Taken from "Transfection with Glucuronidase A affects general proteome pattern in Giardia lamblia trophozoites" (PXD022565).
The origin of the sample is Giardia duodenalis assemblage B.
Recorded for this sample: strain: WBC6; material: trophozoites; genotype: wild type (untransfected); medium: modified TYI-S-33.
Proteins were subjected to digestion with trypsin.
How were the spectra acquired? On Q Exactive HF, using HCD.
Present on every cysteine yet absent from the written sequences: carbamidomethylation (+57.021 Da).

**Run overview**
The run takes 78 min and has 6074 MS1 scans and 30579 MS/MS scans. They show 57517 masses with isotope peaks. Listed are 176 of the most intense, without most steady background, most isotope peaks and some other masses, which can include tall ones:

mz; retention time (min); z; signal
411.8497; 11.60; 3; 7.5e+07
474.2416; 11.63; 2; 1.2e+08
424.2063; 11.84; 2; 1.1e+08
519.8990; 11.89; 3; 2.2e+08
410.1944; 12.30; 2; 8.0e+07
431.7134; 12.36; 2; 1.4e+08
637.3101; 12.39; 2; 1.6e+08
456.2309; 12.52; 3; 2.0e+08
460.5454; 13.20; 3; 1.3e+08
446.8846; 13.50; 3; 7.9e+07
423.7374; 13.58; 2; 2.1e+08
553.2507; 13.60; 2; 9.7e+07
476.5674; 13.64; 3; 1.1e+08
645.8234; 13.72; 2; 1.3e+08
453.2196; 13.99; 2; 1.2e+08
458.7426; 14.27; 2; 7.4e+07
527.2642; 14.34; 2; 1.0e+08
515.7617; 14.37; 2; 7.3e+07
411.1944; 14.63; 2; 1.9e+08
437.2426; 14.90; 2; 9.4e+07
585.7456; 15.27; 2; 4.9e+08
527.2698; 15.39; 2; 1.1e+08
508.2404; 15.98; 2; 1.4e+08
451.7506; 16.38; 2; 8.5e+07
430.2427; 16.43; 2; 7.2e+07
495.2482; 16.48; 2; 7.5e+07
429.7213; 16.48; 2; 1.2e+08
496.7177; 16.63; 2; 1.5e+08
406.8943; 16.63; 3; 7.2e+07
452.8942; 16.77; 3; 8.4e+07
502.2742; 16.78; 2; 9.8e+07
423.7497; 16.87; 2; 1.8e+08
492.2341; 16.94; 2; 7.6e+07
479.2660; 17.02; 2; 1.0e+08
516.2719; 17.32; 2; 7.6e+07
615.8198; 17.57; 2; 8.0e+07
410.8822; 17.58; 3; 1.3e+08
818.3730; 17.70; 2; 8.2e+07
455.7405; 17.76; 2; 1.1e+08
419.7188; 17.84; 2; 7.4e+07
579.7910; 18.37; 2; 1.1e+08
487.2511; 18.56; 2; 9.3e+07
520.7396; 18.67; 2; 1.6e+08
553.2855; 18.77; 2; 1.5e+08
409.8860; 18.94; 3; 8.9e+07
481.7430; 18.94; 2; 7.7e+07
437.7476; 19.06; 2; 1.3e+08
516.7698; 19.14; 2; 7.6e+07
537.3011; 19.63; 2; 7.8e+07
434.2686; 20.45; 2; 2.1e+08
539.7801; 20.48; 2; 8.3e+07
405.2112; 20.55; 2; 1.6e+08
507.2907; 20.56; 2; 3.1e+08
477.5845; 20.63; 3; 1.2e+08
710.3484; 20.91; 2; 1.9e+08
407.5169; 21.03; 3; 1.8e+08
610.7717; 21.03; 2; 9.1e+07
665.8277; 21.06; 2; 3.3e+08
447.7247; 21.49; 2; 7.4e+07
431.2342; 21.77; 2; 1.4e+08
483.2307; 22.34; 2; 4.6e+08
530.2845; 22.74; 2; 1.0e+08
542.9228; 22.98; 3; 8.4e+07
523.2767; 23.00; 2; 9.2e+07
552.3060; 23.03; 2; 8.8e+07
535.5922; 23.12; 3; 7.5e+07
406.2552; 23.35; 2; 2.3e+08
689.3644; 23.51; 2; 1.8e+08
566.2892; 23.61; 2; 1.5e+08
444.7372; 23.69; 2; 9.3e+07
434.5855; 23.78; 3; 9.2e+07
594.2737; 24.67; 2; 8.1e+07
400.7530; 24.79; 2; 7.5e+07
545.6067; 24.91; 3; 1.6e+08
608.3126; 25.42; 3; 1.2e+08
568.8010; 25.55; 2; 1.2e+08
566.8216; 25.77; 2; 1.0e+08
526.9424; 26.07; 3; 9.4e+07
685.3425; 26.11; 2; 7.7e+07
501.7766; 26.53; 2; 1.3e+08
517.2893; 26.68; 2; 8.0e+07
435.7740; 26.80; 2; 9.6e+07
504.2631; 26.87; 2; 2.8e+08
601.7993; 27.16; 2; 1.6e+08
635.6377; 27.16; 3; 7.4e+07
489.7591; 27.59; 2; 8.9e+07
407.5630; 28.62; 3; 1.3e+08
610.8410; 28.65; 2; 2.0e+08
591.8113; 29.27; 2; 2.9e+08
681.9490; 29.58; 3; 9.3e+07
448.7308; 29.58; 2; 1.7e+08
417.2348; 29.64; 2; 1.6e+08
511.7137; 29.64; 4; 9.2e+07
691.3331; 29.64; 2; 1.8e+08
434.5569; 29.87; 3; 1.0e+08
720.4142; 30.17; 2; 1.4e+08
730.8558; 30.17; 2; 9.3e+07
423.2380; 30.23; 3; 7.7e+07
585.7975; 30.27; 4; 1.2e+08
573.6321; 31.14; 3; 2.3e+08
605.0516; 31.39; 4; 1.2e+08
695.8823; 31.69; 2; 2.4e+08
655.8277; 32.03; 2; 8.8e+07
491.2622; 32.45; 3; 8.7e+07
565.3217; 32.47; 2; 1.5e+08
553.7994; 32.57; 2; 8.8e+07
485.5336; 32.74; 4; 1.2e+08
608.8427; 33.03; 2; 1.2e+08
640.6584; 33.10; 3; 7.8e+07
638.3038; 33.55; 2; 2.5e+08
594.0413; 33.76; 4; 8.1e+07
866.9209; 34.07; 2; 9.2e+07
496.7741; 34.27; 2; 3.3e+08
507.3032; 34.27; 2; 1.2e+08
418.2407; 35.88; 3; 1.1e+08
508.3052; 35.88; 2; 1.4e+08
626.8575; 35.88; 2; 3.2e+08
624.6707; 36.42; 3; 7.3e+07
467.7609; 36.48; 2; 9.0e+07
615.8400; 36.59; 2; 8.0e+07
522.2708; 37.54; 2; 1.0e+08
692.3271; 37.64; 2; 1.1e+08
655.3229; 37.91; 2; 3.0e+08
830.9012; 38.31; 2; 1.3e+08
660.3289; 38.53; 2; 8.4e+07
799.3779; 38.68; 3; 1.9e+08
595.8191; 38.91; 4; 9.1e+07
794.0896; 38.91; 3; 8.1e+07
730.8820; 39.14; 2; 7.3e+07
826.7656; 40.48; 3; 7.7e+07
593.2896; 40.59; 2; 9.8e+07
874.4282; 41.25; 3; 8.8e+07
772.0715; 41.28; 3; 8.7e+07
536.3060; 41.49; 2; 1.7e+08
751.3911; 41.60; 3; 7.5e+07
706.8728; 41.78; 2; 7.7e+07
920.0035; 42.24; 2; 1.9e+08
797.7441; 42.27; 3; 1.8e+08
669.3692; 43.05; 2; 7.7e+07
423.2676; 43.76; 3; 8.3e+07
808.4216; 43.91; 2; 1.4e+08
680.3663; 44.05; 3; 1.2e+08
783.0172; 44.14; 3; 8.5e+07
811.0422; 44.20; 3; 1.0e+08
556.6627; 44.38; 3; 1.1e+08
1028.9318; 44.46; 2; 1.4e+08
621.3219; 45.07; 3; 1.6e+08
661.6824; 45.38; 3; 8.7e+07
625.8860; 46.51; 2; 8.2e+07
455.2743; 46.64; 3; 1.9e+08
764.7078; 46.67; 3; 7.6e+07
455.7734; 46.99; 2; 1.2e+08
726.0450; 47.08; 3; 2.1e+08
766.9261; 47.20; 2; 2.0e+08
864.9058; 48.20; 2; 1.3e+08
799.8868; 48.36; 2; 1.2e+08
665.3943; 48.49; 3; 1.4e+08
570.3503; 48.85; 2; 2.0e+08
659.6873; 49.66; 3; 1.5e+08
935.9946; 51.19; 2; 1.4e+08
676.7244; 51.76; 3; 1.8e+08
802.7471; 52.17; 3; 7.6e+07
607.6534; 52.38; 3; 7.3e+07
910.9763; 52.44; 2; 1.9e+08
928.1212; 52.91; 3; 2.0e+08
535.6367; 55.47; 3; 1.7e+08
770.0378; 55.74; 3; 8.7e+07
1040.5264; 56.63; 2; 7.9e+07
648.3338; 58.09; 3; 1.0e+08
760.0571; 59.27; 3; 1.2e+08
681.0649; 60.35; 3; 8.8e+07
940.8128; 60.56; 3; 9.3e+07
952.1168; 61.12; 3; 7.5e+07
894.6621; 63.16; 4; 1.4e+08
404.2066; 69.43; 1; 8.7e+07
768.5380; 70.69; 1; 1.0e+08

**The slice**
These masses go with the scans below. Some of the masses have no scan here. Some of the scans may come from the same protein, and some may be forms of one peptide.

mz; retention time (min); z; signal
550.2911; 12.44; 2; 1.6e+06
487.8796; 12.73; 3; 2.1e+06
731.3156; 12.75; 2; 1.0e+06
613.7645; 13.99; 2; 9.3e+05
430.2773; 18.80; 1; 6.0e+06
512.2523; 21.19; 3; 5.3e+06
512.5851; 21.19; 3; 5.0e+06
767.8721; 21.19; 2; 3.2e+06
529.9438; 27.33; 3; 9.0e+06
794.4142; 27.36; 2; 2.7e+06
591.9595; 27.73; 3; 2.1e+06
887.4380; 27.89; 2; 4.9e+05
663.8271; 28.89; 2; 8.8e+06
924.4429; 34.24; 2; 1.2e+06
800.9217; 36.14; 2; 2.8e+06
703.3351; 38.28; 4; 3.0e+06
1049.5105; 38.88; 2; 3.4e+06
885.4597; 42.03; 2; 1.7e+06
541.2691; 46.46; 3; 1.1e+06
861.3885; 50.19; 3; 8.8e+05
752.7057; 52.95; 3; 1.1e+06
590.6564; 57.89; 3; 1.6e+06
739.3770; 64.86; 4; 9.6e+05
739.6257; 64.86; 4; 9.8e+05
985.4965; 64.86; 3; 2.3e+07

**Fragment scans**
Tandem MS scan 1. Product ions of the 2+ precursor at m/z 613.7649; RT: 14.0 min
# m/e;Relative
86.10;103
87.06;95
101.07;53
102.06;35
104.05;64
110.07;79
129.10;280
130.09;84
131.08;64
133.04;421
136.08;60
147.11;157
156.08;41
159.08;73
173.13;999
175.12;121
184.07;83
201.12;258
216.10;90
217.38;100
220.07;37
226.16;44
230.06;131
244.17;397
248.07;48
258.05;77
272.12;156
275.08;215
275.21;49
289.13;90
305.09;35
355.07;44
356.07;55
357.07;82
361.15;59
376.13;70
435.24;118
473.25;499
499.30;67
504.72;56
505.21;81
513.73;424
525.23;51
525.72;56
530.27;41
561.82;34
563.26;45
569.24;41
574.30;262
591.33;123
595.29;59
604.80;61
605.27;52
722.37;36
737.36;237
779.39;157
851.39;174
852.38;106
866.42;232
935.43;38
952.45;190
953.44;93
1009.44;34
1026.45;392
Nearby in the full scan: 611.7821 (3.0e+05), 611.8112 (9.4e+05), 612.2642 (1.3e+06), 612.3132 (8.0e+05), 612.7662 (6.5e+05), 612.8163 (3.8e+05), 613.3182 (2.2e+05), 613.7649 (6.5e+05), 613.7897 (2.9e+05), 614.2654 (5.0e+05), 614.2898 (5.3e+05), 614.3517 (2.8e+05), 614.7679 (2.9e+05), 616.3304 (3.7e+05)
Putative peptide: CNTNYTPSGGR (0.99)
Fragment ions:
- imm(N), 87.06
- a1+, 133.04
- imm(Y), 136.08
- y1+, 175.12
- b2-NH3+, 258.05
- b2+, 275.08
- b3+, 376.13
- y5+, 473.25
- y6+, 574.30
- y7+, 737.36
- y8+, 851.39
- y9-NH3+, 935.43
- y9+, 952.45

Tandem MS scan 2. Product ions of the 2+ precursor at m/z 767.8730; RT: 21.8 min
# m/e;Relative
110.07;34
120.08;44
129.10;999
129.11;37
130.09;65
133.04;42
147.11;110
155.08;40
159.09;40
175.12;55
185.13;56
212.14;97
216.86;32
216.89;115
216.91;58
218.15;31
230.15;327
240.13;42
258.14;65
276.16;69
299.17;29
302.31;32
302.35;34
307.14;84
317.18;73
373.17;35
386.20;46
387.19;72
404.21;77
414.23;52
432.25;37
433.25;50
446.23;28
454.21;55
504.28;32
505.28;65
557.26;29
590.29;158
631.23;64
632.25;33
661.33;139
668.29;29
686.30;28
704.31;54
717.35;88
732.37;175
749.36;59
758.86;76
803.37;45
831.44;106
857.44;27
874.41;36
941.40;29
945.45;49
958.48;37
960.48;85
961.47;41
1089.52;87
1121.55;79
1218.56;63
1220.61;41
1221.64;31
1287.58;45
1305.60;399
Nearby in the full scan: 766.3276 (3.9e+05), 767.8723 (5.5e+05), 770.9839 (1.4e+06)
Putative peptide: TKSEEEVAAWQEK (0.99)
Fragment ions:
- y1-H2O+, 129.10
- y1-NH3+, 130.09
- y1+, 147.11
- imm(W), 159.09
- b2-H2O+, 212.14
- b2+, 230.15
- y2-H2O+, 258.14
- y2+, 276.16
- b3-H2O+, 299.17
- b3+, 317.18
- y3-H2O+, 386.20
- y3-NH3+, 387.19
- y3+, 404.21
- b4+, 446.23
- b5-H2O+, 557.26
- y4+, 590.29
- y5+, 661.33
- b6-H2O+, 686.30
- b6+, 704.31
- y12++, 717.35
- y6+, 732.37
- p-H2O++, 758.86
- b7+, 803.37
- y7+, 831.44
- b8+, 874.41
- b9+, 945.45
- y8+, 960.48
- y9+, 1089.52
- y10+, 1218.56
- y11-H2O+, 1287.58
- y11+, 1305.60

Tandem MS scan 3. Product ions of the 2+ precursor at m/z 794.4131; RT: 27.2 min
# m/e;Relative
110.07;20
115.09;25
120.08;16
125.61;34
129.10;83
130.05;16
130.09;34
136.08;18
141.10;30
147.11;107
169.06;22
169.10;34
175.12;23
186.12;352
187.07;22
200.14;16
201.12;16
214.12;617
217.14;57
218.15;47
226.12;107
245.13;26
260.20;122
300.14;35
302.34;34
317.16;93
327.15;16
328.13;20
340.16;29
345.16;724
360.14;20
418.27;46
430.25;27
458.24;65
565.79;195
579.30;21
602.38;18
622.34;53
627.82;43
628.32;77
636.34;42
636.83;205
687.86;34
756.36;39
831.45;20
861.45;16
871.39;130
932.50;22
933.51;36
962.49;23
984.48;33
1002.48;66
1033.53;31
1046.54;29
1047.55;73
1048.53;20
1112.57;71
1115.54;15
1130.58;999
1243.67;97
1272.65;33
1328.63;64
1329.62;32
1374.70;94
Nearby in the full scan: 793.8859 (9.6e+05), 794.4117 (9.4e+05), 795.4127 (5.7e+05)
Putative peptide: NVMIPATTGRGDDLK (0.99)
Fragment ions:
- y1-H2O+, 129.10
- y1-NH3+, 130.09
- internal-PA-CO, 141.10
- y1+, 147.11
- internal-PA, 169.10
- a2+, 186.12
- b2+, 214.12
- internal-MI-CO, 217.14
- internal-MI, 245.13
- y2+, 260.20
- a3+, 317.16
- b3-H2O+, 327.15
- b3-NH3+, 328.13
- b3+, 345.16
- a4+, 430.25
- b4+, 458.24
- y11++, 565.79
- y12++, 622.34
- y13++, 687.86
- y8+, 861.45
- y9+, 962.49
- y10+, 1033.53
- y11-H2O+, 1112.57
- y11+, 1130.58
- y12+, 1243.67
- b13+, 1328.63
- y13+, 1374.70
Probably co-isolated: EGEPQNTNDALSLAK [z=2] - b2+ 187.07, y2+ 218.15, y4+ 418.27, y6+ 602.38, y8+ 831.45, y9+ 932.50

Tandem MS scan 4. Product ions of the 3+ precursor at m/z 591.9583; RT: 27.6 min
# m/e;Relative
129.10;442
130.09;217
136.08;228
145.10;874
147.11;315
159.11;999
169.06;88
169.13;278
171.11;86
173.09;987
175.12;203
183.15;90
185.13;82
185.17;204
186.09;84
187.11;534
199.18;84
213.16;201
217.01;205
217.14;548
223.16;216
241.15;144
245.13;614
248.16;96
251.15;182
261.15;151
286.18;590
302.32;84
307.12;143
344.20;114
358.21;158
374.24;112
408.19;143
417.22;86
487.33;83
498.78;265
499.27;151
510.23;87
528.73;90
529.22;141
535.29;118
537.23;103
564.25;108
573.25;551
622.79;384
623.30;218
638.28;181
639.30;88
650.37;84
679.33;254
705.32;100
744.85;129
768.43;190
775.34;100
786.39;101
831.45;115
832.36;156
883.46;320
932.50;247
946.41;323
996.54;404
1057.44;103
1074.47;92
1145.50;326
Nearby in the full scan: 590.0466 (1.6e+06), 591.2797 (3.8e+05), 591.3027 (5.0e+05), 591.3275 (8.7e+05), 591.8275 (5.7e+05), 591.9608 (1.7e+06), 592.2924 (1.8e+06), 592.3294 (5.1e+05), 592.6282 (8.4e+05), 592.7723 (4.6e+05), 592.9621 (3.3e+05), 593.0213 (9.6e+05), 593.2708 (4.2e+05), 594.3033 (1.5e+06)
Putative peptide: TALMLVAQNGHTECTK (0.99)
Fragment ions:
- y1-H2O+, 129.10
- y1-NH3+, 130.09
- a2+, 145.10
- y1+, 147.11
- internal-VA, 171.11
- b2+, 173.09
- internal-AL, 185.13
- internal-LV-CO, 185.17
- internal-LV, 213.16
- internal-LM-CO, 217.14
- internal-LM, 245.13
- y2+, 248.16
- b3+, 286.18
- internal-MLV, 344.20
- internal-LML, 358.21
- y3+, 408.19
- b4+, 417.22
- y9-H2O++, 528.73
- y9-NH3++, 529.22
- y4+, 537.23
- y10-H2O++, 564.25
- y10++, 573.25
- y11++, 622.79
- y5+, 638.28
- y12++, 679.33
- y13++, 744.85
- y6+, 775.34
- y7+, 832.36
- y8+, 946.41
- y9-NH3+, 1057.44
- y9+, 1074.47
- y10+, 1145.50

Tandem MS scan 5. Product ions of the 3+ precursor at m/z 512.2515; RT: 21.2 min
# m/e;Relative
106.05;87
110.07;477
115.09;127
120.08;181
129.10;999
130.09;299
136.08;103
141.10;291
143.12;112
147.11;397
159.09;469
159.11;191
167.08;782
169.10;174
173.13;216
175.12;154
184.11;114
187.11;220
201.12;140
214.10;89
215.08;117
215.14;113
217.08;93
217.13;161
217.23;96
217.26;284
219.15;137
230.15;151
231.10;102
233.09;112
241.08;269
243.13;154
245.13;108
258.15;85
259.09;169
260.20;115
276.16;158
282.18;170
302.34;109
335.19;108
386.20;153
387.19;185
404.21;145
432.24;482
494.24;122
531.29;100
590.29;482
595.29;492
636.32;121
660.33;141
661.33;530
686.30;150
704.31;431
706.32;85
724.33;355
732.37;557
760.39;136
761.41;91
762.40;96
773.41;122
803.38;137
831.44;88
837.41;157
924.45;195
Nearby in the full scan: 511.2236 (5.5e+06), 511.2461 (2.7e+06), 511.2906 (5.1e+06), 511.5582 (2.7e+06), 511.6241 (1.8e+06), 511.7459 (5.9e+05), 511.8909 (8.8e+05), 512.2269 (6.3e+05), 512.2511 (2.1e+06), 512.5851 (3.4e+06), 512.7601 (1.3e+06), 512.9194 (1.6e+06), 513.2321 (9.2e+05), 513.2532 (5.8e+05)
The same neutral mass as scan 2, in a different charge state. Recurring here: that scan's b7+, y1+, y2+, y3+, y4+, y5+, y6+ and y7+.
Putative peptide: TKSEEEVAAWQEK (0.99)
Fragment ions:
- y1-H2O+, 129.10
- y1-NH3+, 130.09
- y1+, 147.11
- b2+, 230.15
- y2-H2O+, 258.15
- y2+, 276.16
- y3-H2O+, 386.20
- y3-NH3+, 387.19
- y3+, 404.21
- y4+, 590.29
- y5+, 661.33
- b6-H2O+, 686.30
- b6+, 704.31
- y6+, 732.37
- b7+, 803.38
- y7+, 831.44

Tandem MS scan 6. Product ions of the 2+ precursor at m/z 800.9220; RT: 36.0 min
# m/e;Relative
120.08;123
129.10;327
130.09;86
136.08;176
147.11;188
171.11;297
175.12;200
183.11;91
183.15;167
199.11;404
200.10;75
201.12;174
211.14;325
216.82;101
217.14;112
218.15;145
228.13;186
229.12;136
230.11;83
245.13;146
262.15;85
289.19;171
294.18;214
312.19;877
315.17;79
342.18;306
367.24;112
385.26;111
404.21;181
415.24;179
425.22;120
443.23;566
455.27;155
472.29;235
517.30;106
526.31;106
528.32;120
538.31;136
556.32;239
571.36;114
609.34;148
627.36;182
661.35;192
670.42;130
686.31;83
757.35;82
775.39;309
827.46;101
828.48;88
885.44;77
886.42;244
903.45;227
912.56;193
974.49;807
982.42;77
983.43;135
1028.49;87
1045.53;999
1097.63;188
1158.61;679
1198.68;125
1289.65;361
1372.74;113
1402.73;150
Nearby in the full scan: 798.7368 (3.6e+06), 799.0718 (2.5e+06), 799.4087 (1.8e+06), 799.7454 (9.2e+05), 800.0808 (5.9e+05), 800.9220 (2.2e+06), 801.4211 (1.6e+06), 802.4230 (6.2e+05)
Putative peptide: TPLMLAAQNGSLDAAK (0.99)
Fragment ions:
- y1-H2O+, 129.10
- y1-NH3+, 130.09
- y1+, 147.11
- a2+, 171.11
- internal-PL-CO, 183.15
- b2+, 199.11
- internal-AQ, 200.10
- y2-NH3+, 201.12
- internal-PL, 211.14
- internal-LM-CO, 217.14
- y2+, 218.15
- internal-LD, 229.12
- internal-LM, 245.13
- y3+, 289.19
- b3-H2O+, 294.18
- b3+, 312.19
- internal-PLM, 342.18
- y4+, 404.21
- b4-H2O+, 425.22
- b4+, 443.23
- internal-PLML, 455.27
- internal-PLMLA, 526.31
- a5+, 528.32
- b5-H2O+, 538.31
- b5+, 556.32
- b6-H2O+, 609.34
- b6+, 627.36
- y7+, 661.35
- y8+, 775.39
- y9-H2O+, 885.44
- y9-NH3+, 886.42
- y9+, 903.45
- y10+, 974.49
- y11-NH3+, 1028.49
- y11+, 1045.53
- y12+, 1158.61
- y13+, 1289.65
- y14+, 1402.73

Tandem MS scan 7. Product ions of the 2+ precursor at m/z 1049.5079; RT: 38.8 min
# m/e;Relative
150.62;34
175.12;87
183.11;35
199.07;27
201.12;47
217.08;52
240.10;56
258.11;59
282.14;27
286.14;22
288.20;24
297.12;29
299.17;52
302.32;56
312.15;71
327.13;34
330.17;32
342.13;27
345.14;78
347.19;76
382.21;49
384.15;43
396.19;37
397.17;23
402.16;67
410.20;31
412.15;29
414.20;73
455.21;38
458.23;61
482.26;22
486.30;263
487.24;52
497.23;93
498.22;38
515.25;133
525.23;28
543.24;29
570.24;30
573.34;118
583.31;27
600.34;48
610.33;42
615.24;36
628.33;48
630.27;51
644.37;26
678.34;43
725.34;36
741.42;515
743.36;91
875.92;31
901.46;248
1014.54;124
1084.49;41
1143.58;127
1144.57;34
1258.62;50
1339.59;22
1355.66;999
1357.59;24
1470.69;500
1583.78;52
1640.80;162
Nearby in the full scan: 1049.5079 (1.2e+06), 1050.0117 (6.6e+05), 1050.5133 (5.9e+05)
Putative peptide: ISEQGIDPDELCPASPTLR (0.99)
Fragment ions:
- y1+, 175.12
- b2-H2O+, 183.11
- internal-SE-H2O, 199.07
- b2+, 201.12
- internal-SE, 217.08
- internal-EQ-H2O, 240.10
- internal-EQ, 258.11
- internal-GID, 286.14
- y2+, 288.20
- internal-QGI, 299.17
- b3-H2O+, 312.15
- internal-SEQ-H2O, 327.13
- b3+, 330.17
- internal-PDE, 342.13
- internal-SEQ, 345.14
- internal-SEQG, 402.16
- internal-QGID, 414.20
- internal-PDEL, 455.21
- b4+, 458.23
- y4+, 486.30
- b5-H2O+, 497.23
- b5-NH3+, 498.22
- b5+, 515.25
- y5+, 573.34
- a6+, 600.34
- b6-H2O+, 610.33
- internal-PDELC, 615.24
- b6+, 628.33
- y6+, 644.37
- y12++, 678.34
- y7+, 741.42
- b7+, 743.36
- y16-H2O++, 875.92
- y8+, 901.46
- y9+, 1014.54
- b10+, 1084.49
- y10+, 1143.58
- y11+, 1258.62
- b12-H2O+, 1339.59
- y12+, 1355.66
- b12+, 1357.59
- y13+, 1470.69
- y14+, 1583.78
- y15+, 1640.80

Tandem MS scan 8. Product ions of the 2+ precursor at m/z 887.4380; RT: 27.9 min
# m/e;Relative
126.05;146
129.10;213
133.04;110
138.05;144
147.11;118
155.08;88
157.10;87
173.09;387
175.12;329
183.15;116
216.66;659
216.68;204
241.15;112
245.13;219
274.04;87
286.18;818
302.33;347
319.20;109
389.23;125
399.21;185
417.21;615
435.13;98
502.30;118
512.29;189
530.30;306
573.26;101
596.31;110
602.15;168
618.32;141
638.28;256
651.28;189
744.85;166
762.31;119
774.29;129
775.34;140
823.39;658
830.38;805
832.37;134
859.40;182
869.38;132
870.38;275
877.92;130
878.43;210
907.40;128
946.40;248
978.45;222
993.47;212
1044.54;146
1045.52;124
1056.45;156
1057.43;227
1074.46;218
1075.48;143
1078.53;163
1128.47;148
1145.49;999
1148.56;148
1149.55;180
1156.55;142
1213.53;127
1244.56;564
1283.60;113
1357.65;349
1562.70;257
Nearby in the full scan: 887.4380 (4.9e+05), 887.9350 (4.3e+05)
Same neutral mass as scan 4, at another charge and at about the same time. Recurring here: that scan's y5+, y6+, y7+, y8+, y9+, y10+, y10++ and y13++.
Putative peptide: TALMLVAQNGHTECTK (0.99)
Fragment ions:
- y1-H2O+, 129.10
- imm(C(cam)), 133.04
- y1+, 147.11
- b2-H2O+, 155.08
- b2+, 173.09
- b3+, 286.18
- b4-H2O+, 399.21
- b4+, 417.21
- a5+, 502.30
- b5-H2O+, 512.29
- b5+, 530.30
- y10++, 573.26
- y5+, 638.28
- y13++, 744.85
- y6+, 775.34
- y7+, 832.37
- p-H2O++, 878.43
- y8+, 946.40
- y9-H2O+, 1056.45
- y9-NH3+, 1057.43
- y9+, 1074.46
- y10-NH3+, 1128.47
- y10+, 1145.49
- y11+, 1244.56
- y12+, 1357.65

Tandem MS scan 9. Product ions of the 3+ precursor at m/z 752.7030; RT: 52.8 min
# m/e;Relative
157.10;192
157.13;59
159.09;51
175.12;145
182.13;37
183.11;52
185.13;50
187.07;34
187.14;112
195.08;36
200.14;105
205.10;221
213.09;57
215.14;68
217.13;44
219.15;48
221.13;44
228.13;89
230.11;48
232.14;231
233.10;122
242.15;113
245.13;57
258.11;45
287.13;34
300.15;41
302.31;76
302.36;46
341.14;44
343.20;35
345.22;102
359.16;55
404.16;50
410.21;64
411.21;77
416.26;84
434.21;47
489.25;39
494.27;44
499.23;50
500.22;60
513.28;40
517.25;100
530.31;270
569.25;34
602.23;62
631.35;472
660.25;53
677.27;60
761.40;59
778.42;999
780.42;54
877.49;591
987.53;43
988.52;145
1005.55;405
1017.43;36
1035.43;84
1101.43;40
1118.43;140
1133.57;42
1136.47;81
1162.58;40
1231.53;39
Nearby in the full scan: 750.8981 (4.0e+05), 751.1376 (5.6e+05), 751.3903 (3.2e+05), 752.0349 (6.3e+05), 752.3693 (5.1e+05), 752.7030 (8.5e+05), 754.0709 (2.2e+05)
Putative peptide: no confident match

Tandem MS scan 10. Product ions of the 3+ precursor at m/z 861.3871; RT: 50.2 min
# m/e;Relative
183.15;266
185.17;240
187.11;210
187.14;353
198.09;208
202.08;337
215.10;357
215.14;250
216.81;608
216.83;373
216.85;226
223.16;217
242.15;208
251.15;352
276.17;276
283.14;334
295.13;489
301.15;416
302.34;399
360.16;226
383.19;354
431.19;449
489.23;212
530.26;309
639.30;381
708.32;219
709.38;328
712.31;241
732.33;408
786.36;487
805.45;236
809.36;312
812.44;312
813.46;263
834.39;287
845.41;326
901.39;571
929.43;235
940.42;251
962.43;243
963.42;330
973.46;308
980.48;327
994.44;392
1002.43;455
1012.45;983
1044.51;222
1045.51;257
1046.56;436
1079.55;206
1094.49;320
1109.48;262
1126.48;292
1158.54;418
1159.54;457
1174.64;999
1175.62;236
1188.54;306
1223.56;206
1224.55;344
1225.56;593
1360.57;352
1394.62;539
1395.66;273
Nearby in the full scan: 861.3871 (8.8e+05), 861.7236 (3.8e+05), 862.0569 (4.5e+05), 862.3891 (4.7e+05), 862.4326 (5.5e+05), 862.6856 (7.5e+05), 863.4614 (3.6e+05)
Putative peptide: NSVWTHTGEPLGDWTDFKSEFE (0.99)
Fragment ions:
- b2+, 202.08
- b3-H2O+, 283.14
- y2+, 295.13
- b3+, 301.15
- internal-PLGD, 383.19
- y5+, 639.30
- b6-NH3+, 708.32
- y6+, 786.36
- b7-NH3+, 809.36
- y7+, 901.39
- b17-H2O++, 963.42
- b9-H2O+, 994.44
- y8+, 1002.43
- b9+, 1012.45
- b10+, 1109.48
- y9+, 1188.54
- y21-H2O++, 1225.56
- y11+, 1360.57
- b13+, 1394.62

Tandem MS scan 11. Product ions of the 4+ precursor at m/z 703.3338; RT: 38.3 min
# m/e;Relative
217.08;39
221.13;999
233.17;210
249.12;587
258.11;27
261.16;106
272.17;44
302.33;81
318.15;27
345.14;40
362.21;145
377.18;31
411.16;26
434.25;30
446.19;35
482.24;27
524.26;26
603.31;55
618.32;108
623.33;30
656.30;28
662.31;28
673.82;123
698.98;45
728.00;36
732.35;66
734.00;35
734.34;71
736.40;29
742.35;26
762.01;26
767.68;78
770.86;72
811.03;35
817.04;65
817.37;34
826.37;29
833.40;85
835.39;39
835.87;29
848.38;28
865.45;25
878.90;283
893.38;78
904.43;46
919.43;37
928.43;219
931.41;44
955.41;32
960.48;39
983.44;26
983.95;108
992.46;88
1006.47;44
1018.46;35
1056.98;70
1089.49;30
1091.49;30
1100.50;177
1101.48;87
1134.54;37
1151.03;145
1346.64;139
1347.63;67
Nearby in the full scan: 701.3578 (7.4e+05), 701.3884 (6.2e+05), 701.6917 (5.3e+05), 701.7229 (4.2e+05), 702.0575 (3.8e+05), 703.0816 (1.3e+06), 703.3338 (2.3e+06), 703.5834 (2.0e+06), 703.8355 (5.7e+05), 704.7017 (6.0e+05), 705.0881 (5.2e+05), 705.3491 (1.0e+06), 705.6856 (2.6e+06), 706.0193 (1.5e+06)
Putative peptide: TFLFTSEQVSEGHPDKICDQISDR via the M+1 peak (0.99)
Protein: methionine adenosyltransferase (QR46_2147, A0A132NUY8)
Fragment ions:
- internal-SE, 217.08
- a2+, 221.13
- internal-FL-CO, 233.17
- b2+, 249.12
- internal-EQ, 258.11
- internal-FL, 261.16
- internal-SEQ, 345.14
- b3+, 362.21
- y3+, 377.18
- internal-SEGH, 411.16
- internal-TSEQ, 446.19
- y5+, 618.32
- y11++, 673.82
- b13++, 732.35
- y19+++, 734.00
- y19+++ isotope, 734.34
- y12++, 742.35
- y20+++, 767.68
- y13++, 770.86
- y14++, 835.39
- y15++, 878.90
- y7+, 893.38
- y16-H2O++, 919.43
- y16++, 928.43
- y17-NH3++, 983.95
- y17++, 992.46
- y8+, 1006.47
- y18++, 1056.98
- y19-H2O++, 1091.49
- y19++, 1100.50
- y20++, 1151.03
- y11+, 1346.64

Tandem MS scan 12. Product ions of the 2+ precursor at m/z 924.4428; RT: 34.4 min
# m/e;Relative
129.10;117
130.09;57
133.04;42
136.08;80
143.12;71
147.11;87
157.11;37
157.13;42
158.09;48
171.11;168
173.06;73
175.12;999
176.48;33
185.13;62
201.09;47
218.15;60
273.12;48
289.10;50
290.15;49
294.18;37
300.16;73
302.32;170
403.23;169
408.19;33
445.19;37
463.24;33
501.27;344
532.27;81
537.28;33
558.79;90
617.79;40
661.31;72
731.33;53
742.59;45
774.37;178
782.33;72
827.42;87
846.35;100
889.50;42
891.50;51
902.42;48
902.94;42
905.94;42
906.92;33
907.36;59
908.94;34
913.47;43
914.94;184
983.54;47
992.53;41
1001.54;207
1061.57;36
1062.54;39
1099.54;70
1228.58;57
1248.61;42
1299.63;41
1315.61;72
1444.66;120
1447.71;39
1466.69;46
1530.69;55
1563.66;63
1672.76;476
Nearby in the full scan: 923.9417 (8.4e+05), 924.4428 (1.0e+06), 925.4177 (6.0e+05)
Putative peptide: VAESGSAEDALREELDR via the M+1 peak (0.99)
Fragment ions:
- a2+, 143.12
- y1-H2O+, 157.11
- internal-AL-CO, 157.13
- y1-NH3+, 158.09
- b2+, 171.11
- y1+, 175.12
- internal-AL, 185.13
- internal-AE, 201.09
- y2-NH3+, 273.12
- y2+, 290.15
- b3+, 300.16
- y3+, 403.23
- y8++, 501.27
- y4+, 532.27
- y9++, 558.79
- y5+, 661.31
- b8+, 731.33
- y14++, 774.37
- b9+, 846.35
- y7-NH3+, 913.47
- p-H2O++, 914.94
- y8-H2O+, 983.54
- y8+, 1001.54
- y9-NH3+, 1099.54
- y10-NH3+, 1228.58
- y11-NH3+, 1299.63
- b13+, 1315.61
- b14+, 1444.66
- y14-NH3+, 1530.69
- b16+, 1672.76

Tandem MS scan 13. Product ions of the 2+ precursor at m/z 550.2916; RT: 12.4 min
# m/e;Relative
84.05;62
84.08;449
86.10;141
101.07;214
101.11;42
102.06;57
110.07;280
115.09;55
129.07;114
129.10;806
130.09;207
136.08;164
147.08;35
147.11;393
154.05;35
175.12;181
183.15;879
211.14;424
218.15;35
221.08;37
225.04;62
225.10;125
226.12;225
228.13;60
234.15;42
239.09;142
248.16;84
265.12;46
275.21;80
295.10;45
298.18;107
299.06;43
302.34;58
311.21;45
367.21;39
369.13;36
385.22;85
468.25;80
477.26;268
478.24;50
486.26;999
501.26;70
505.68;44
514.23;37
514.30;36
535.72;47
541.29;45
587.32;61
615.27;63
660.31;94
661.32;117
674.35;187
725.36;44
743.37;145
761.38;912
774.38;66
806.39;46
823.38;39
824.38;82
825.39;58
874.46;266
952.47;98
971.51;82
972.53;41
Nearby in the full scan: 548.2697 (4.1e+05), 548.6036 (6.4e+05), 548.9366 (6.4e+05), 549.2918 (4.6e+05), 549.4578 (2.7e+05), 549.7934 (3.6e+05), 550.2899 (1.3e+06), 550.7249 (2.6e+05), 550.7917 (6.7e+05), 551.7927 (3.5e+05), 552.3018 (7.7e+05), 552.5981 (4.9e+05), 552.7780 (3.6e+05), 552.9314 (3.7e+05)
Putative peptide: GAPLSSTTHTK (0.99)
Fragment ions:
- imm(K-NH3), 84.08
- imm(L/I), 86.10
- a2+, 101.07
- imm(K), 101.11
- imm(H), 110.07
- b2+, 129.07
- y1-H2O+, 129.10
- y1-NH3+, 130.09
- y1+, 147.11
- internal-PL-CO, 183.15
- internal-PL, 211.14
- b3+, 226.12
- y2+, 248.16
- internal-PLS, 298.18
- y3-H2O+, 367.21
- y3+, 385.22
- y4-H2O+, 468.25
- y9-H2O++, 477.26
- y4+, 486.26
- p-H2O++, 541.29
- y5+, 587.32
- y6+, 674.35
- y7-H2O+, 743.37
- y7+, 761.38
- y8+, 874.46
- y9+, 971.51

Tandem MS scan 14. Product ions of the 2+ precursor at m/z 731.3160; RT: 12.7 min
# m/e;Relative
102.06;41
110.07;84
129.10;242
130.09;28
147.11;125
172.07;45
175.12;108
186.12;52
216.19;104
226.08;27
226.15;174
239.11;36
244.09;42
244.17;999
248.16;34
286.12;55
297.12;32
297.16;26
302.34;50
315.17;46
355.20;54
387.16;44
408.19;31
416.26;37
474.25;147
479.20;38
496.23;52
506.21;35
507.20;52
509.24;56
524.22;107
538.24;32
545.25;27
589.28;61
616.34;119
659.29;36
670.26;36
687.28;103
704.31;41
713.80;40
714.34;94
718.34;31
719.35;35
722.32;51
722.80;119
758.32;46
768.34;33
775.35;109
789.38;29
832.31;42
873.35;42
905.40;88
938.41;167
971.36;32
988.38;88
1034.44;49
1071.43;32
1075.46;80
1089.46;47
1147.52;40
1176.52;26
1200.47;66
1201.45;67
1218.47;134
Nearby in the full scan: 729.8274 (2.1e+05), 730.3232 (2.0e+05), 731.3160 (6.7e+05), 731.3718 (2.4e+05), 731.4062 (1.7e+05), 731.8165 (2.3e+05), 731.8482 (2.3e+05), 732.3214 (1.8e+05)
Putative peptide: NGNTHYADDTEPK (0.99)
Fragment ions:
- imm(E), 102.06
- imm(H), 110.07
- y1-H2O+, 129.10
- y1-NH3+, 130.09
- y1+, 147.11
- b2+, 172.07
- y2-H2O+, 226.15
- internal-TH, 239.11
- y2+, 244.17
- b3+, 286.12
- y3-H2O+, 355.20
- b4+, 387.16
- y4+, 474.25
- a5+, 496.23
- b5-H2O+, 506.21
- b5-NH3+, 507.20
- b5+, 524.22
- y9++, 538.24
- y5+, 589.28
- a6+, 659.29
- b6-NH3+, 670.26
- b6+, 687.28
- y6+, 704.31
- p-H2O++, 722.32
- p-NH3++, 722.80
- b7+, 758.32
- y7+, 775.35
- b8+, 873.35
- y8+, 938.41
- b9-NH3+, 971.36
- b9+, 988.38
- y9+, 1075.46
- y10+, 1176.52
- b11-H2O+, 1200.47
- b11-NH3+, 1201.45
- b11+, 1218.47

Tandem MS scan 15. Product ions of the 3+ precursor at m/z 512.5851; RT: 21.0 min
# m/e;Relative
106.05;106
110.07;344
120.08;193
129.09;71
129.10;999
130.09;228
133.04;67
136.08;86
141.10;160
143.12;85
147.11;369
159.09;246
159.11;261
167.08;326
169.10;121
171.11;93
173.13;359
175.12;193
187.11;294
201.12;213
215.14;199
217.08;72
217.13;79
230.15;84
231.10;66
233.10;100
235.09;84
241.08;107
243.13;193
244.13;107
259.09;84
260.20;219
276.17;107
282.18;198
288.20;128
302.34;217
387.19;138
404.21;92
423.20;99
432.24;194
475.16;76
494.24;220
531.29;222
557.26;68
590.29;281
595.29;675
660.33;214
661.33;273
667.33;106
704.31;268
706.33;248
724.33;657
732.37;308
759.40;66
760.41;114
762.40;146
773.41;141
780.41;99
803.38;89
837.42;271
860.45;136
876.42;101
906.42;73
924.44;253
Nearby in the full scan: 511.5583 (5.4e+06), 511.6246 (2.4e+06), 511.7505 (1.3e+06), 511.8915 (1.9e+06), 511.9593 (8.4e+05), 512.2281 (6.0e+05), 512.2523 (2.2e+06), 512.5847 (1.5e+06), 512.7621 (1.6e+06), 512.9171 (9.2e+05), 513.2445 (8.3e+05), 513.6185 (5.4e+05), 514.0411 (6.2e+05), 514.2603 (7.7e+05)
Putative peptide: TKSEEEVAAWQEK via the M+1 peak (0.99)
Fragment ions:
- y1-H2O+, 129.10
- y1-NH3+, 130.09
- y1+, 147.11
- b3++, 159.09
- b2+, 230.15
- y3-NH3+, 387.19
- y3+, 404.21
- b5-H2O+, 557.26
- y4+, 590.29
- y5+, 661.33
- b6+, 704.31
- y6+, 732.37
- b7+, 803.38

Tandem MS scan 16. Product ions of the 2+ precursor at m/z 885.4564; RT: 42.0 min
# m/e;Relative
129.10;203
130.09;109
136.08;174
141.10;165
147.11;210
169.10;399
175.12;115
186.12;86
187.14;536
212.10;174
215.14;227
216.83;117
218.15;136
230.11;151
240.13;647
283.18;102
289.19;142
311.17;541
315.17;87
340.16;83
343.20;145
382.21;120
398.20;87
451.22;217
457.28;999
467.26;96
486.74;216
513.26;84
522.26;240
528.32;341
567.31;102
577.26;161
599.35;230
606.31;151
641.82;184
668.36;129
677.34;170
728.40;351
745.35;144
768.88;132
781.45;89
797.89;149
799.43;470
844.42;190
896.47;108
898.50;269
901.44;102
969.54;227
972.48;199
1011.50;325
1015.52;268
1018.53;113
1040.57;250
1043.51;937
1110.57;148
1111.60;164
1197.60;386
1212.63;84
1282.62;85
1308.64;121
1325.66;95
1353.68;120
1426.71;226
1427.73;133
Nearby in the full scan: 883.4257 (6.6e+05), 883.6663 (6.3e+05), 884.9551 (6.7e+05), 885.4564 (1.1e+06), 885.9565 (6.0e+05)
Putative peptide: TIQTQSVDDLTSSFVK via the M+1 peak (0.99)
Fragment ions:
- y1-H2O+, 129.10
- y1-NH3+, 130.09
- y1+, 147.11
- a2+, 187.14
- b2+, 215.14
- internal-QSV, 315.17
- b3+, 343.20
- y6+, 668.36
- y14-H2O++, 768.88
- y7+, 781.45
- y8+, 896.47
- y9+, 1011.50
- y10+, 1110.57
- y11+, 1197.60
- y12-NH3+, 1308.64
- y12+, 1325.66
- y13+, 1426.71

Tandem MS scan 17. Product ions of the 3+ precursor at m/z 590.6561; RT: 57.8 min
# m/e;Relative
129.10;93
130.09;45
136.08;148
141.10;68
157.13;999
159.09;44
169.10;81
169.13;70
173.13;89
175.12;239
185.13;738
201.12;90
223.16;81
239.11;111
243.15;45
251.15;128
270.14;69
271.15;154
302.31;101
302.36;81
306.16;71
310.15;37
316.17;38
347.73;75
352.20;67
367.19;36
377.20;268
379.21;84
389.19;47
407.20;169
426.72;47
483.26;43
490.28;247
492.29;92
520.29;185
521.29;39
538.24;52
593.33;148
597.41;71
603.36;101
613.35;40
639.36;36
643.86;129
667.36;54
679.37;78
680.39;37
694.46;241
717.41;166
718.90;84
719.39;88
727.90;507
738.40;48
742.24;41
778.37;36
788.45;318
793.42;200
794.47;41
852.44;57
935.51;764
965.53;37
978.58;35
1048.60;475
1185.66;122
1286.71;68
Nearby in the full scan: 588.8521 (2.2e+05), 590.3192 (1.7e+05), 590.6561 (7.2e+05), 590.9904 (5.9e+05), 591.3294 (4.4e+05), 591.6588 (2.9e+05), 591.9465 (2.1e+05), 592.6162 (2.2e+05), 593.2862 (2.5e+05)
Putative peptide: ALMPATHLFANLLAMR (0.85); ALMPATHLFANILAMR (0.10)
I/L variants: identical fragment masses.
Protein: methionine adenosyltransferase (QR46_2147, A0A132NUY8)
Fragment ions, assuming the first:
- internal-PA-CO, 141.10
- a2+, 157.13
- internal-PA, 169.10
- y1+, 175.12
- b2+, 185.13
- internal-HL-CO, 223.16
- internal-TH, 239.11
- internal-HL, 251.15
- internal-PAT, 270.14
- y2+, 306.16
- internal-ATH, 310.15
- b3+, 316.17
- internal-THL, 352.20
- y3+, 377.20
- internal-PATH, 407.20
- y4+, 490.28
- y10++, 593.33
- y5+, 603.36
- y11++, 643.86
- internal-PATHLF, 667.36
- y12++, 679.37
- y6+, 717.41
- y13-H2O++, 718.90
- y13-NH3++, 719.39
- y13++, 727.90
- y7+, 788.45
- y14++, 793.42
- y8+, 935.51
- y9+, 1048.60
- y10+, 1185.66
- y11+, 1286.71

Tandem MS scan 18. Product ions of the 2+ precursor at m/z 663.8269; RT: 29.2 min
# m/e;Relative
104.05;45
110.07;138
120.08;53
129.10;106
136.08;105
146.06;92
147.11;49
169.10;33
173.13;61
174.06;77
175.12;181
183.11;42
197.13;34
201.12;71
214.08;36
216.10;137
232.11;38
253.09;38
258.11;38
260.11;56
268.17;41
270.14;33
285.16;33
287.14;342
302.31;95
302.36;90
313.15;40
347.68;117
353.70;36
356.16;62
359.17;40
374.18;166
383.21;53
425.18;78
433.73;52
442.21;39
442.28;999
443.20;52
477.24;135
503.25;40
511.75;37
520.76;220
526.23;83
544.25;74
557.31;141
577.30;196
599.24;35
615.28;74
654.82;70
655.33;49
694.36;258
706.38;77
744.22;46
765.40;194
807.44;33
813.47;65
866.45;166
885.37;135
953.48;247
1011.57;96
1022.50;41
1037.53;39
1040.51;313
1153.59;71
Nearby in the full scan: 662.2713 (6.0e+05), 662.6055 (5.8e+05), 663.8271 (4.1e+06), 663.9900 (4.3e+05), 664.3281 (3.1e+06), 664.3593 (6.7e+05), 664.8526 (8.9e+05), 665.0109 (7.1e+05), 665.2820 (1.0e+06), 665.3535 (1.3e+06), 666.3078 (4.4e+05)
Putative peptide: (+42.01)-MLSSTAHDPVAR (0.99)
Fragment ions:
- imm(M), 104.05
- imm(H), 110.07
- a1+, 146.06
- internal-LS-CO, 173.13
- b1+, 174.06
- y1+, 175.12
- internal-LS-H2O, 183.11
- internal-PV, 197.13
- internal-LS, 201.12
- internal-HD, 253.09
- internal-PVA, 268.17
- b2+, 287.14
- y6++, 347.68
- b3-H2O+, 356.16
- b3+, 374.18
- y7++, 383.21
- y8++, 433.73
- y4+, 442.28
- b8++, 443.20
- y9++, 477.24
- y10-H2O++, 511.75
- y10++, 520.76
- b5-H2O+, 544.25
- y5+, 557.31
- y11++, 577.30
- b6-H2O+, 615.28
- p-H2O++, 654.82
- y6+, 694.36
- y7+, 765.40
- y8+, 866.45
- b8+, 885.37
- y9+, 953.48
- y10-H2O+, 1022.50
- y10+, 1040.51
- y11+, 1153.59

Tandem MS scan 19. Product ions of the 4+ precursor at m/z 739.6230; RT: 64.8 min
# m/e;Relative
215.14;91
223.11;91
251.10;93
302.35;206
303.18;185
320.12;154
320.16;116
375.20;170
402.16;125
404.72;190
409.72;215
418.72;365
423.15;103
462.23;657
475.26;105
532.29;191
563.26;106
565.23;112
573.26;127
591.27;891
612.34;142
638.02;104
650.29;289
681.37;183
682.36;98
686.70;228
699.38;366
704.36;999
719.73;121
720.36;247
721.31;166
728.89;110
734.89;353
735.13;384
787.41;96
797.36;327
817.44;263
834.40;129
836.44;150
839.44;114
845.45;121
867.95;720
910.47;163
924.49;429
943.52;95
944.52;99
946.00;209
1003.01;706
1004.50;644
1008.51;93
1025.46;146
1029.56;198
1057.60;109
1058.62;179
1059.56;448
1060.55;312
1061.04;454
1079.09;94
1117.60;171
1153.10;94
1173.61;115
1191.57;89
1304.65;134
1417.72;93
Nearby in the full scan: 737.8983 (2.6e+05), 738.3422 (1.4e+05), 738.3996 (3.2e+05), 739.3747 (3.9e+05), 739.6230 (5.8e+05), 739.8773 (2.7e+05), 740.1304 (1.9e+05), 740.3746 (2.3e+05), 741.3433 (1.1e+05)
Putative peptide: GVYSGDAAILCIGFRPVTEMILESAER via the M+1 peak (0.99)
Fragment ions:
- y4-NH3++, 223.11
- internal-YS, 251.10
- b3+, 320.16
- y3+, 375.20
- internal-YSGD, 423.15
- y4+, 462.23
- y5-H2O+, 573.26
- y5+, 591.27
- y6+, 704.36
- b8+, 721.31
- y7+, 817.44
- b9+, 834.40
- y15++, 867.95
- y16++, 924.49
- y17++, 1004.50
- y18++, 1061.04
- y19++, 1117.60
- y20++, 1153.10
- b22-H2O++, 1173.61

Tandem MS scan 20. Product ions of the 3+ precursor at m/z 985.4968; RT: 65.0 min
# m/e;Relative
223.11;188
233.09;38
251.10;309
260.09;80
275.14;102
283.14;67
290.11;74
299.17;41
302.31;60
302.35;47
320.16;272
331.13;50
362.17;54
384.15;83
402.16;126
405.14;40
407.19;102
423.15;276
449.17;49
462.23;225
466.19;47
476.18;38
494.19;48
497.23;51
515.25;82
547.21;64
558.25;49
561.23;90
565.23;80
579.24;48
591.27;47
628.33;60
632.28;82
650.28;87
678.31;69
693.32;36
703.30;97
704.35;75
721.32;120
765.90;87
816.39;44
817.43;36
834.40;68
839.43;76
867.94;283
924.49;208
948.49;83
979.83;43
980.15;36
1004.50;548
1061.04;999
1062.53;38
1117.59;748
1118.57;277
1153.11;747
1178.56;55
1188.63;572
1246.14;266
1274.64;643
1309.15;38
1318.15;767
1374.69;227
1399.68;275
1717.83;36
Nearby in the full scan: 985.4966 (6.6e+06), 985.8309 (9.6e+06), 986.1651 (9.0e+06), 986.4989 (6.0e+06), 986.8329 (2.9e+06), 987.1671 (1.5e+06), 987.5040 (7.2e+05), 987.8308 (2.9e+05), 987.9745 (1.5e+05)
Putative peptide: GVYSGDAAILCIGFRPVTEMILESAER (0.99)
Fragment ions:
- y4-NH3++, 223.11
- internal-YS-H2O, 233.09
- internal-YS, 251.10
- internal-SGD, 260.09
- b3+, 320.16
- internal-SGDA, 331.13
- b4+, 407.19
- internal-YSGD, 423.15
- y4+, 462.23
- b6-H2O+, 561.23
- b6+, 579.24
- y5+, 591.27
- b7-H2O+, 632.28
- b7+, 650.28
- a8+, 693.32
- b8-H2O+, 703.30
- y6+, 704.35
- b8+, 721.32
- y13++, 765.90
- b9-H2O+, 816.39
- y7+, 817.43
- b9+, 834.40
- b16++, 839.43
- y15++, 867.94
- y16++, 924.49
- y8+, 948.49
- p-NH3+++, 979.83
- y17++, 1004.50
- y18++, 1061.04
- y19++, 1117.59
- y20++, 1153.11
- y10+, 1178.56
- y21++, 1188.63
- y22++, 1246.14
- y23++, 1274.64
- y24-H2O++, 1309.15
- y24++, 1318.15
- y12+, 1374.69
- y25++, 1399.68
- y15-NH3+, 1717.83

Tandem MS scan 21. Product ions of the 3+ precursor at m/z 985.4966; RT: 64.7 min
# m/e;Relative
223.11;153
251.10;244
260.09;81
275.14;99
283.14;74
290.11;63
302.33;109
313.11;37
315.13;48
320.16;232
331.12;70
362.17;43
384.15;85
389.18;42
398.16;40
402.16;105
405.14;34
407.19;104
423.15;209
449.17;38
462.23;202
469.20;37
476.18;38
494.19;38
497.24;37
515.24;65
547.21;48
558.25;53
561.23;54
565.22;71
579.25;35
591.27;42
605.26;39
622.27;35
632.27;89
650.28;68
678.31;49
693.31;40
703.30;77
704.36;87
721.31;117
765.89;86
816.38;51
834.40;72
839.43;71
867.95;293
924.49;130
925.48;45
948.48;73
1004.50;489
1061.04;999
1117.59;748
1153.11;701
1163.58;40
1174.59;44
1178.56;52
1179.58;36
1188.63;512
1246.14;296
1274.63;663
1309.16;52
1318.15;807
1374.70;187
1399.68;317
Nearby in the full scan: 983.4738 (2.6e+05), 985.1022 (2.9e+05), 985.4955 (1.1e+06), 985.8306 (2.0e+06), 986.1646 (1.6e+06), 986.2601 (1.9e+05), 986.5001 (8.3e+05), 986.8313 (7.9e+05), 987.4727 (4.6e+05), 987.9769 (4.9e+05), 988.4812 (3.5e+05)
The same precursor as scan 20 and at about the same time. Recurring here: scan 20's y18++, y19++, y20++, y21++, y22++, y23++, y24++ and y25++.
Putative peptide: GVYSGDAAILCIGFRPVTEMILESAER (0.99)
Fragment ions:
- y4-NH3++, 223.11
- internal-YS, 251.10
- internal-SGD, 260.09
- internal-GDAA, 315.13
- b3+, 320.16
- internal-SGDA, 331.12
- b4-H2O+, 389.18
- b4+, 407.19
- internal-YSGD, 423.15
- y4+, 462.23
- b6-H2O+, 561.23
- b6+, 579.25
- y5+, 591.27
- b7-H2O+, 632.27
- b7+, 650.28
- b8-H2O+, 703.30
- y6+, 704.36
- b8+, 721.31
- y13++, 765.89
- b9-H2O+, 816.38
- b9+, 834.40
- b16++, 839.43
- y15++, 867.95
- y16++, 924.49
- y8+, 948.48
- y17++, 1004.50
- y18++, 1061.04
- y19++, 1117.59
- y20++, 1153.11
- y10+, 1178.56
- y21++, 1188.63
- y22++, 1246.14
- y23++, 1274.63
- y24-H2O++, 1309.16
- y24++, 1318.15
- y12+, 1374.70
- y25++, 1399.68

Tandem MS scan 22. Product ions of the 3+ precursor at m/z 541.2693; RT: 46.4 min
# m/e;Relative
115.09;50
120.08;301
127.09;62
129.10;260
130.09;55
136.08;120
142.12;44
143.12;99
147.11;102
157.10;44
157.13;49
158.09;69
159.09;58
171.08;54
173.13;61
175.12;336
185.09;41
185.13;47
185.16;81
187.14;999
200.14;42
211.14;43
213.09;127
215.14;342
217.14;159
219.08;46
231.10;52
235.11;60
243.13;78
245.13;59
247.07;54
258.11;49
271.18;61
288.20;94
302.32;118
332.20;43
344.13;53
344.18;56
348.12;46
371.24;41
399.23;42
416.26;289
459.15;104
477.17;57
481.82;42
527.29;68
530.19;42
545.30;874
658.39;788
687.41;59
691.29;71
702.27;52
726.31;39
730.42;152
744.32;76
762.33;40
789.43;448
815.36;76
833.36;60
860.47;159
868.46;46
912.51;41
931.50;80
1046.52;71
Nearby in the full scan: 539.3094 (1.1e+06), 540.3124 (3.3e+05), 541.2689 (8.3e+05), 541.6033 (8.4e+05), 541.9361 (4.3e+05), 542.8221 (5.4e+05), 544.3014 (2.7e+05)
Putative peptide: TIETMDAAMLEQLR (0.99)
Fragment ions:
- y1-NH3+, 158.09
- y1+, 175.12
- a2+, 187.14
- internal-ET-H2O, 213.09
- b2+, 215.14
- internal-ML-CO, 217.14
- internal-MD-CO, 219.08
- internal-ET, 231.10
- internal-IE, 243.13
- internal-ML, 245.13
- internal-MD, 247.07
- internal-EQ, 258.11
- y2-NH3+, 271.18
- y2+, 288.20
- b3+, 344.18
- internal-TMD, 348.12
- y3-NH3+, 399.23
- y3+, 416.26
- internal-ETMD, 477.17
- y4-H2O+, 527.29
- y4+, 545.30
- y5+, 658.39
- b6+, 691.29
- b7-H2O+, 744.32
- b7+, 762.33
- y6+, 789.43
- b8-H2O+, 815.36
- b8+, 833.36
- y7+, 860.47
- y8+, 931.50
- y9+, 1046.52

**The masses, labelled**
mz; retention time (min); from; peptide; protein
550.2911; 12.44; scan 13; GAPLSSTTHTK; -
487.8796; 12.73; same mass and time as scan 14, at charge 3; NGNTHYADDTEPK; -
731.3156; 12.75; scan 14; NGNTHYADDTEPK; -
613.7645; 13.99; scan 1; CNTNYTPSGGR; -
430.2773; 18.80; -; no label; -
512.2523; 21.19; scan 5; TKSEEEVAAWQEK; -
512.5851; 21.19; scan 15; TKSEEEVAAWQEK via the M+1 peak; -
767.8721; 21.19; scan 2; TKSEEEVAAWQEK; -
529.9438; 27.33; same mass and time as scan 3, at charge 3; NVMIPATTGRGDDLK; -
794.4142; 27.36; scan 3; NVMIPATTGRGDDLK; -
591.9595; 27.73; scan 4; TALMLVAQNGHTECTK; -
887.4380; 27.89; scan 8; TALMLVAQNGHTECTK; -
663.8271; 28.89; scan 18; (+42.01)-MLSSTAHDPVAR; -
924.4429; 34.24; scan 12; VAESGSAEDALREELDR via the M+1 peak; -
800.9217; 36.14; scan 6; TPLMLAAQNGSLDAAK; -
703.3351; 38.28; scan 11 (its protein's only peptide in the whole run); TFLFTSEQVSEGHPDKICDQISDR via the M+1 peak; methionine adenosyltransferase (A0A132NUY8) (rests on one peptide)
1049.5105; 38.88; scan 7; ISEQGIDPDELCPASPTLR; -
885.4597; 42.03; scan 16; TIQTQSVDDLTSSFVK via the M+1 peak; -
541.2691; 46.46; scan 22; TIETMDAAMLEQLR; -
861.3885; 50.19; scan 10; NSVWTHTGEPLGDWTDFKSEFE; -
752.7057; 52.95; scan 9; no label; -
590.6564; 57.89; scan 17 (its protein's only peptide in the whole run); ALMPATHLFANLLAMR; methionine adenosyltransferase (A0A132NUY8) (rests on one peptide)
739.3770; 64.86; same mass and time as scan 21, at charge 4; GVYSGDAAILCIGFRPVTEMILESAER; -
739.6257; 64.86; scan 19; GVYSGDAAILCIGFRPVTEMILESAER via the M+1 peak; -
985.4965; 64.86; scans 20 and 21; GVYSGDAAILCIGFRPVTEMILESAER; -

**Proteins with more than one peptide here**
- Scans 11 and 17: 2 peptides of methionine adenosyltransferase (QR46_2147, A0A132NUY8). These scans cover residues 15-38 and 143-158 of its 442 residues.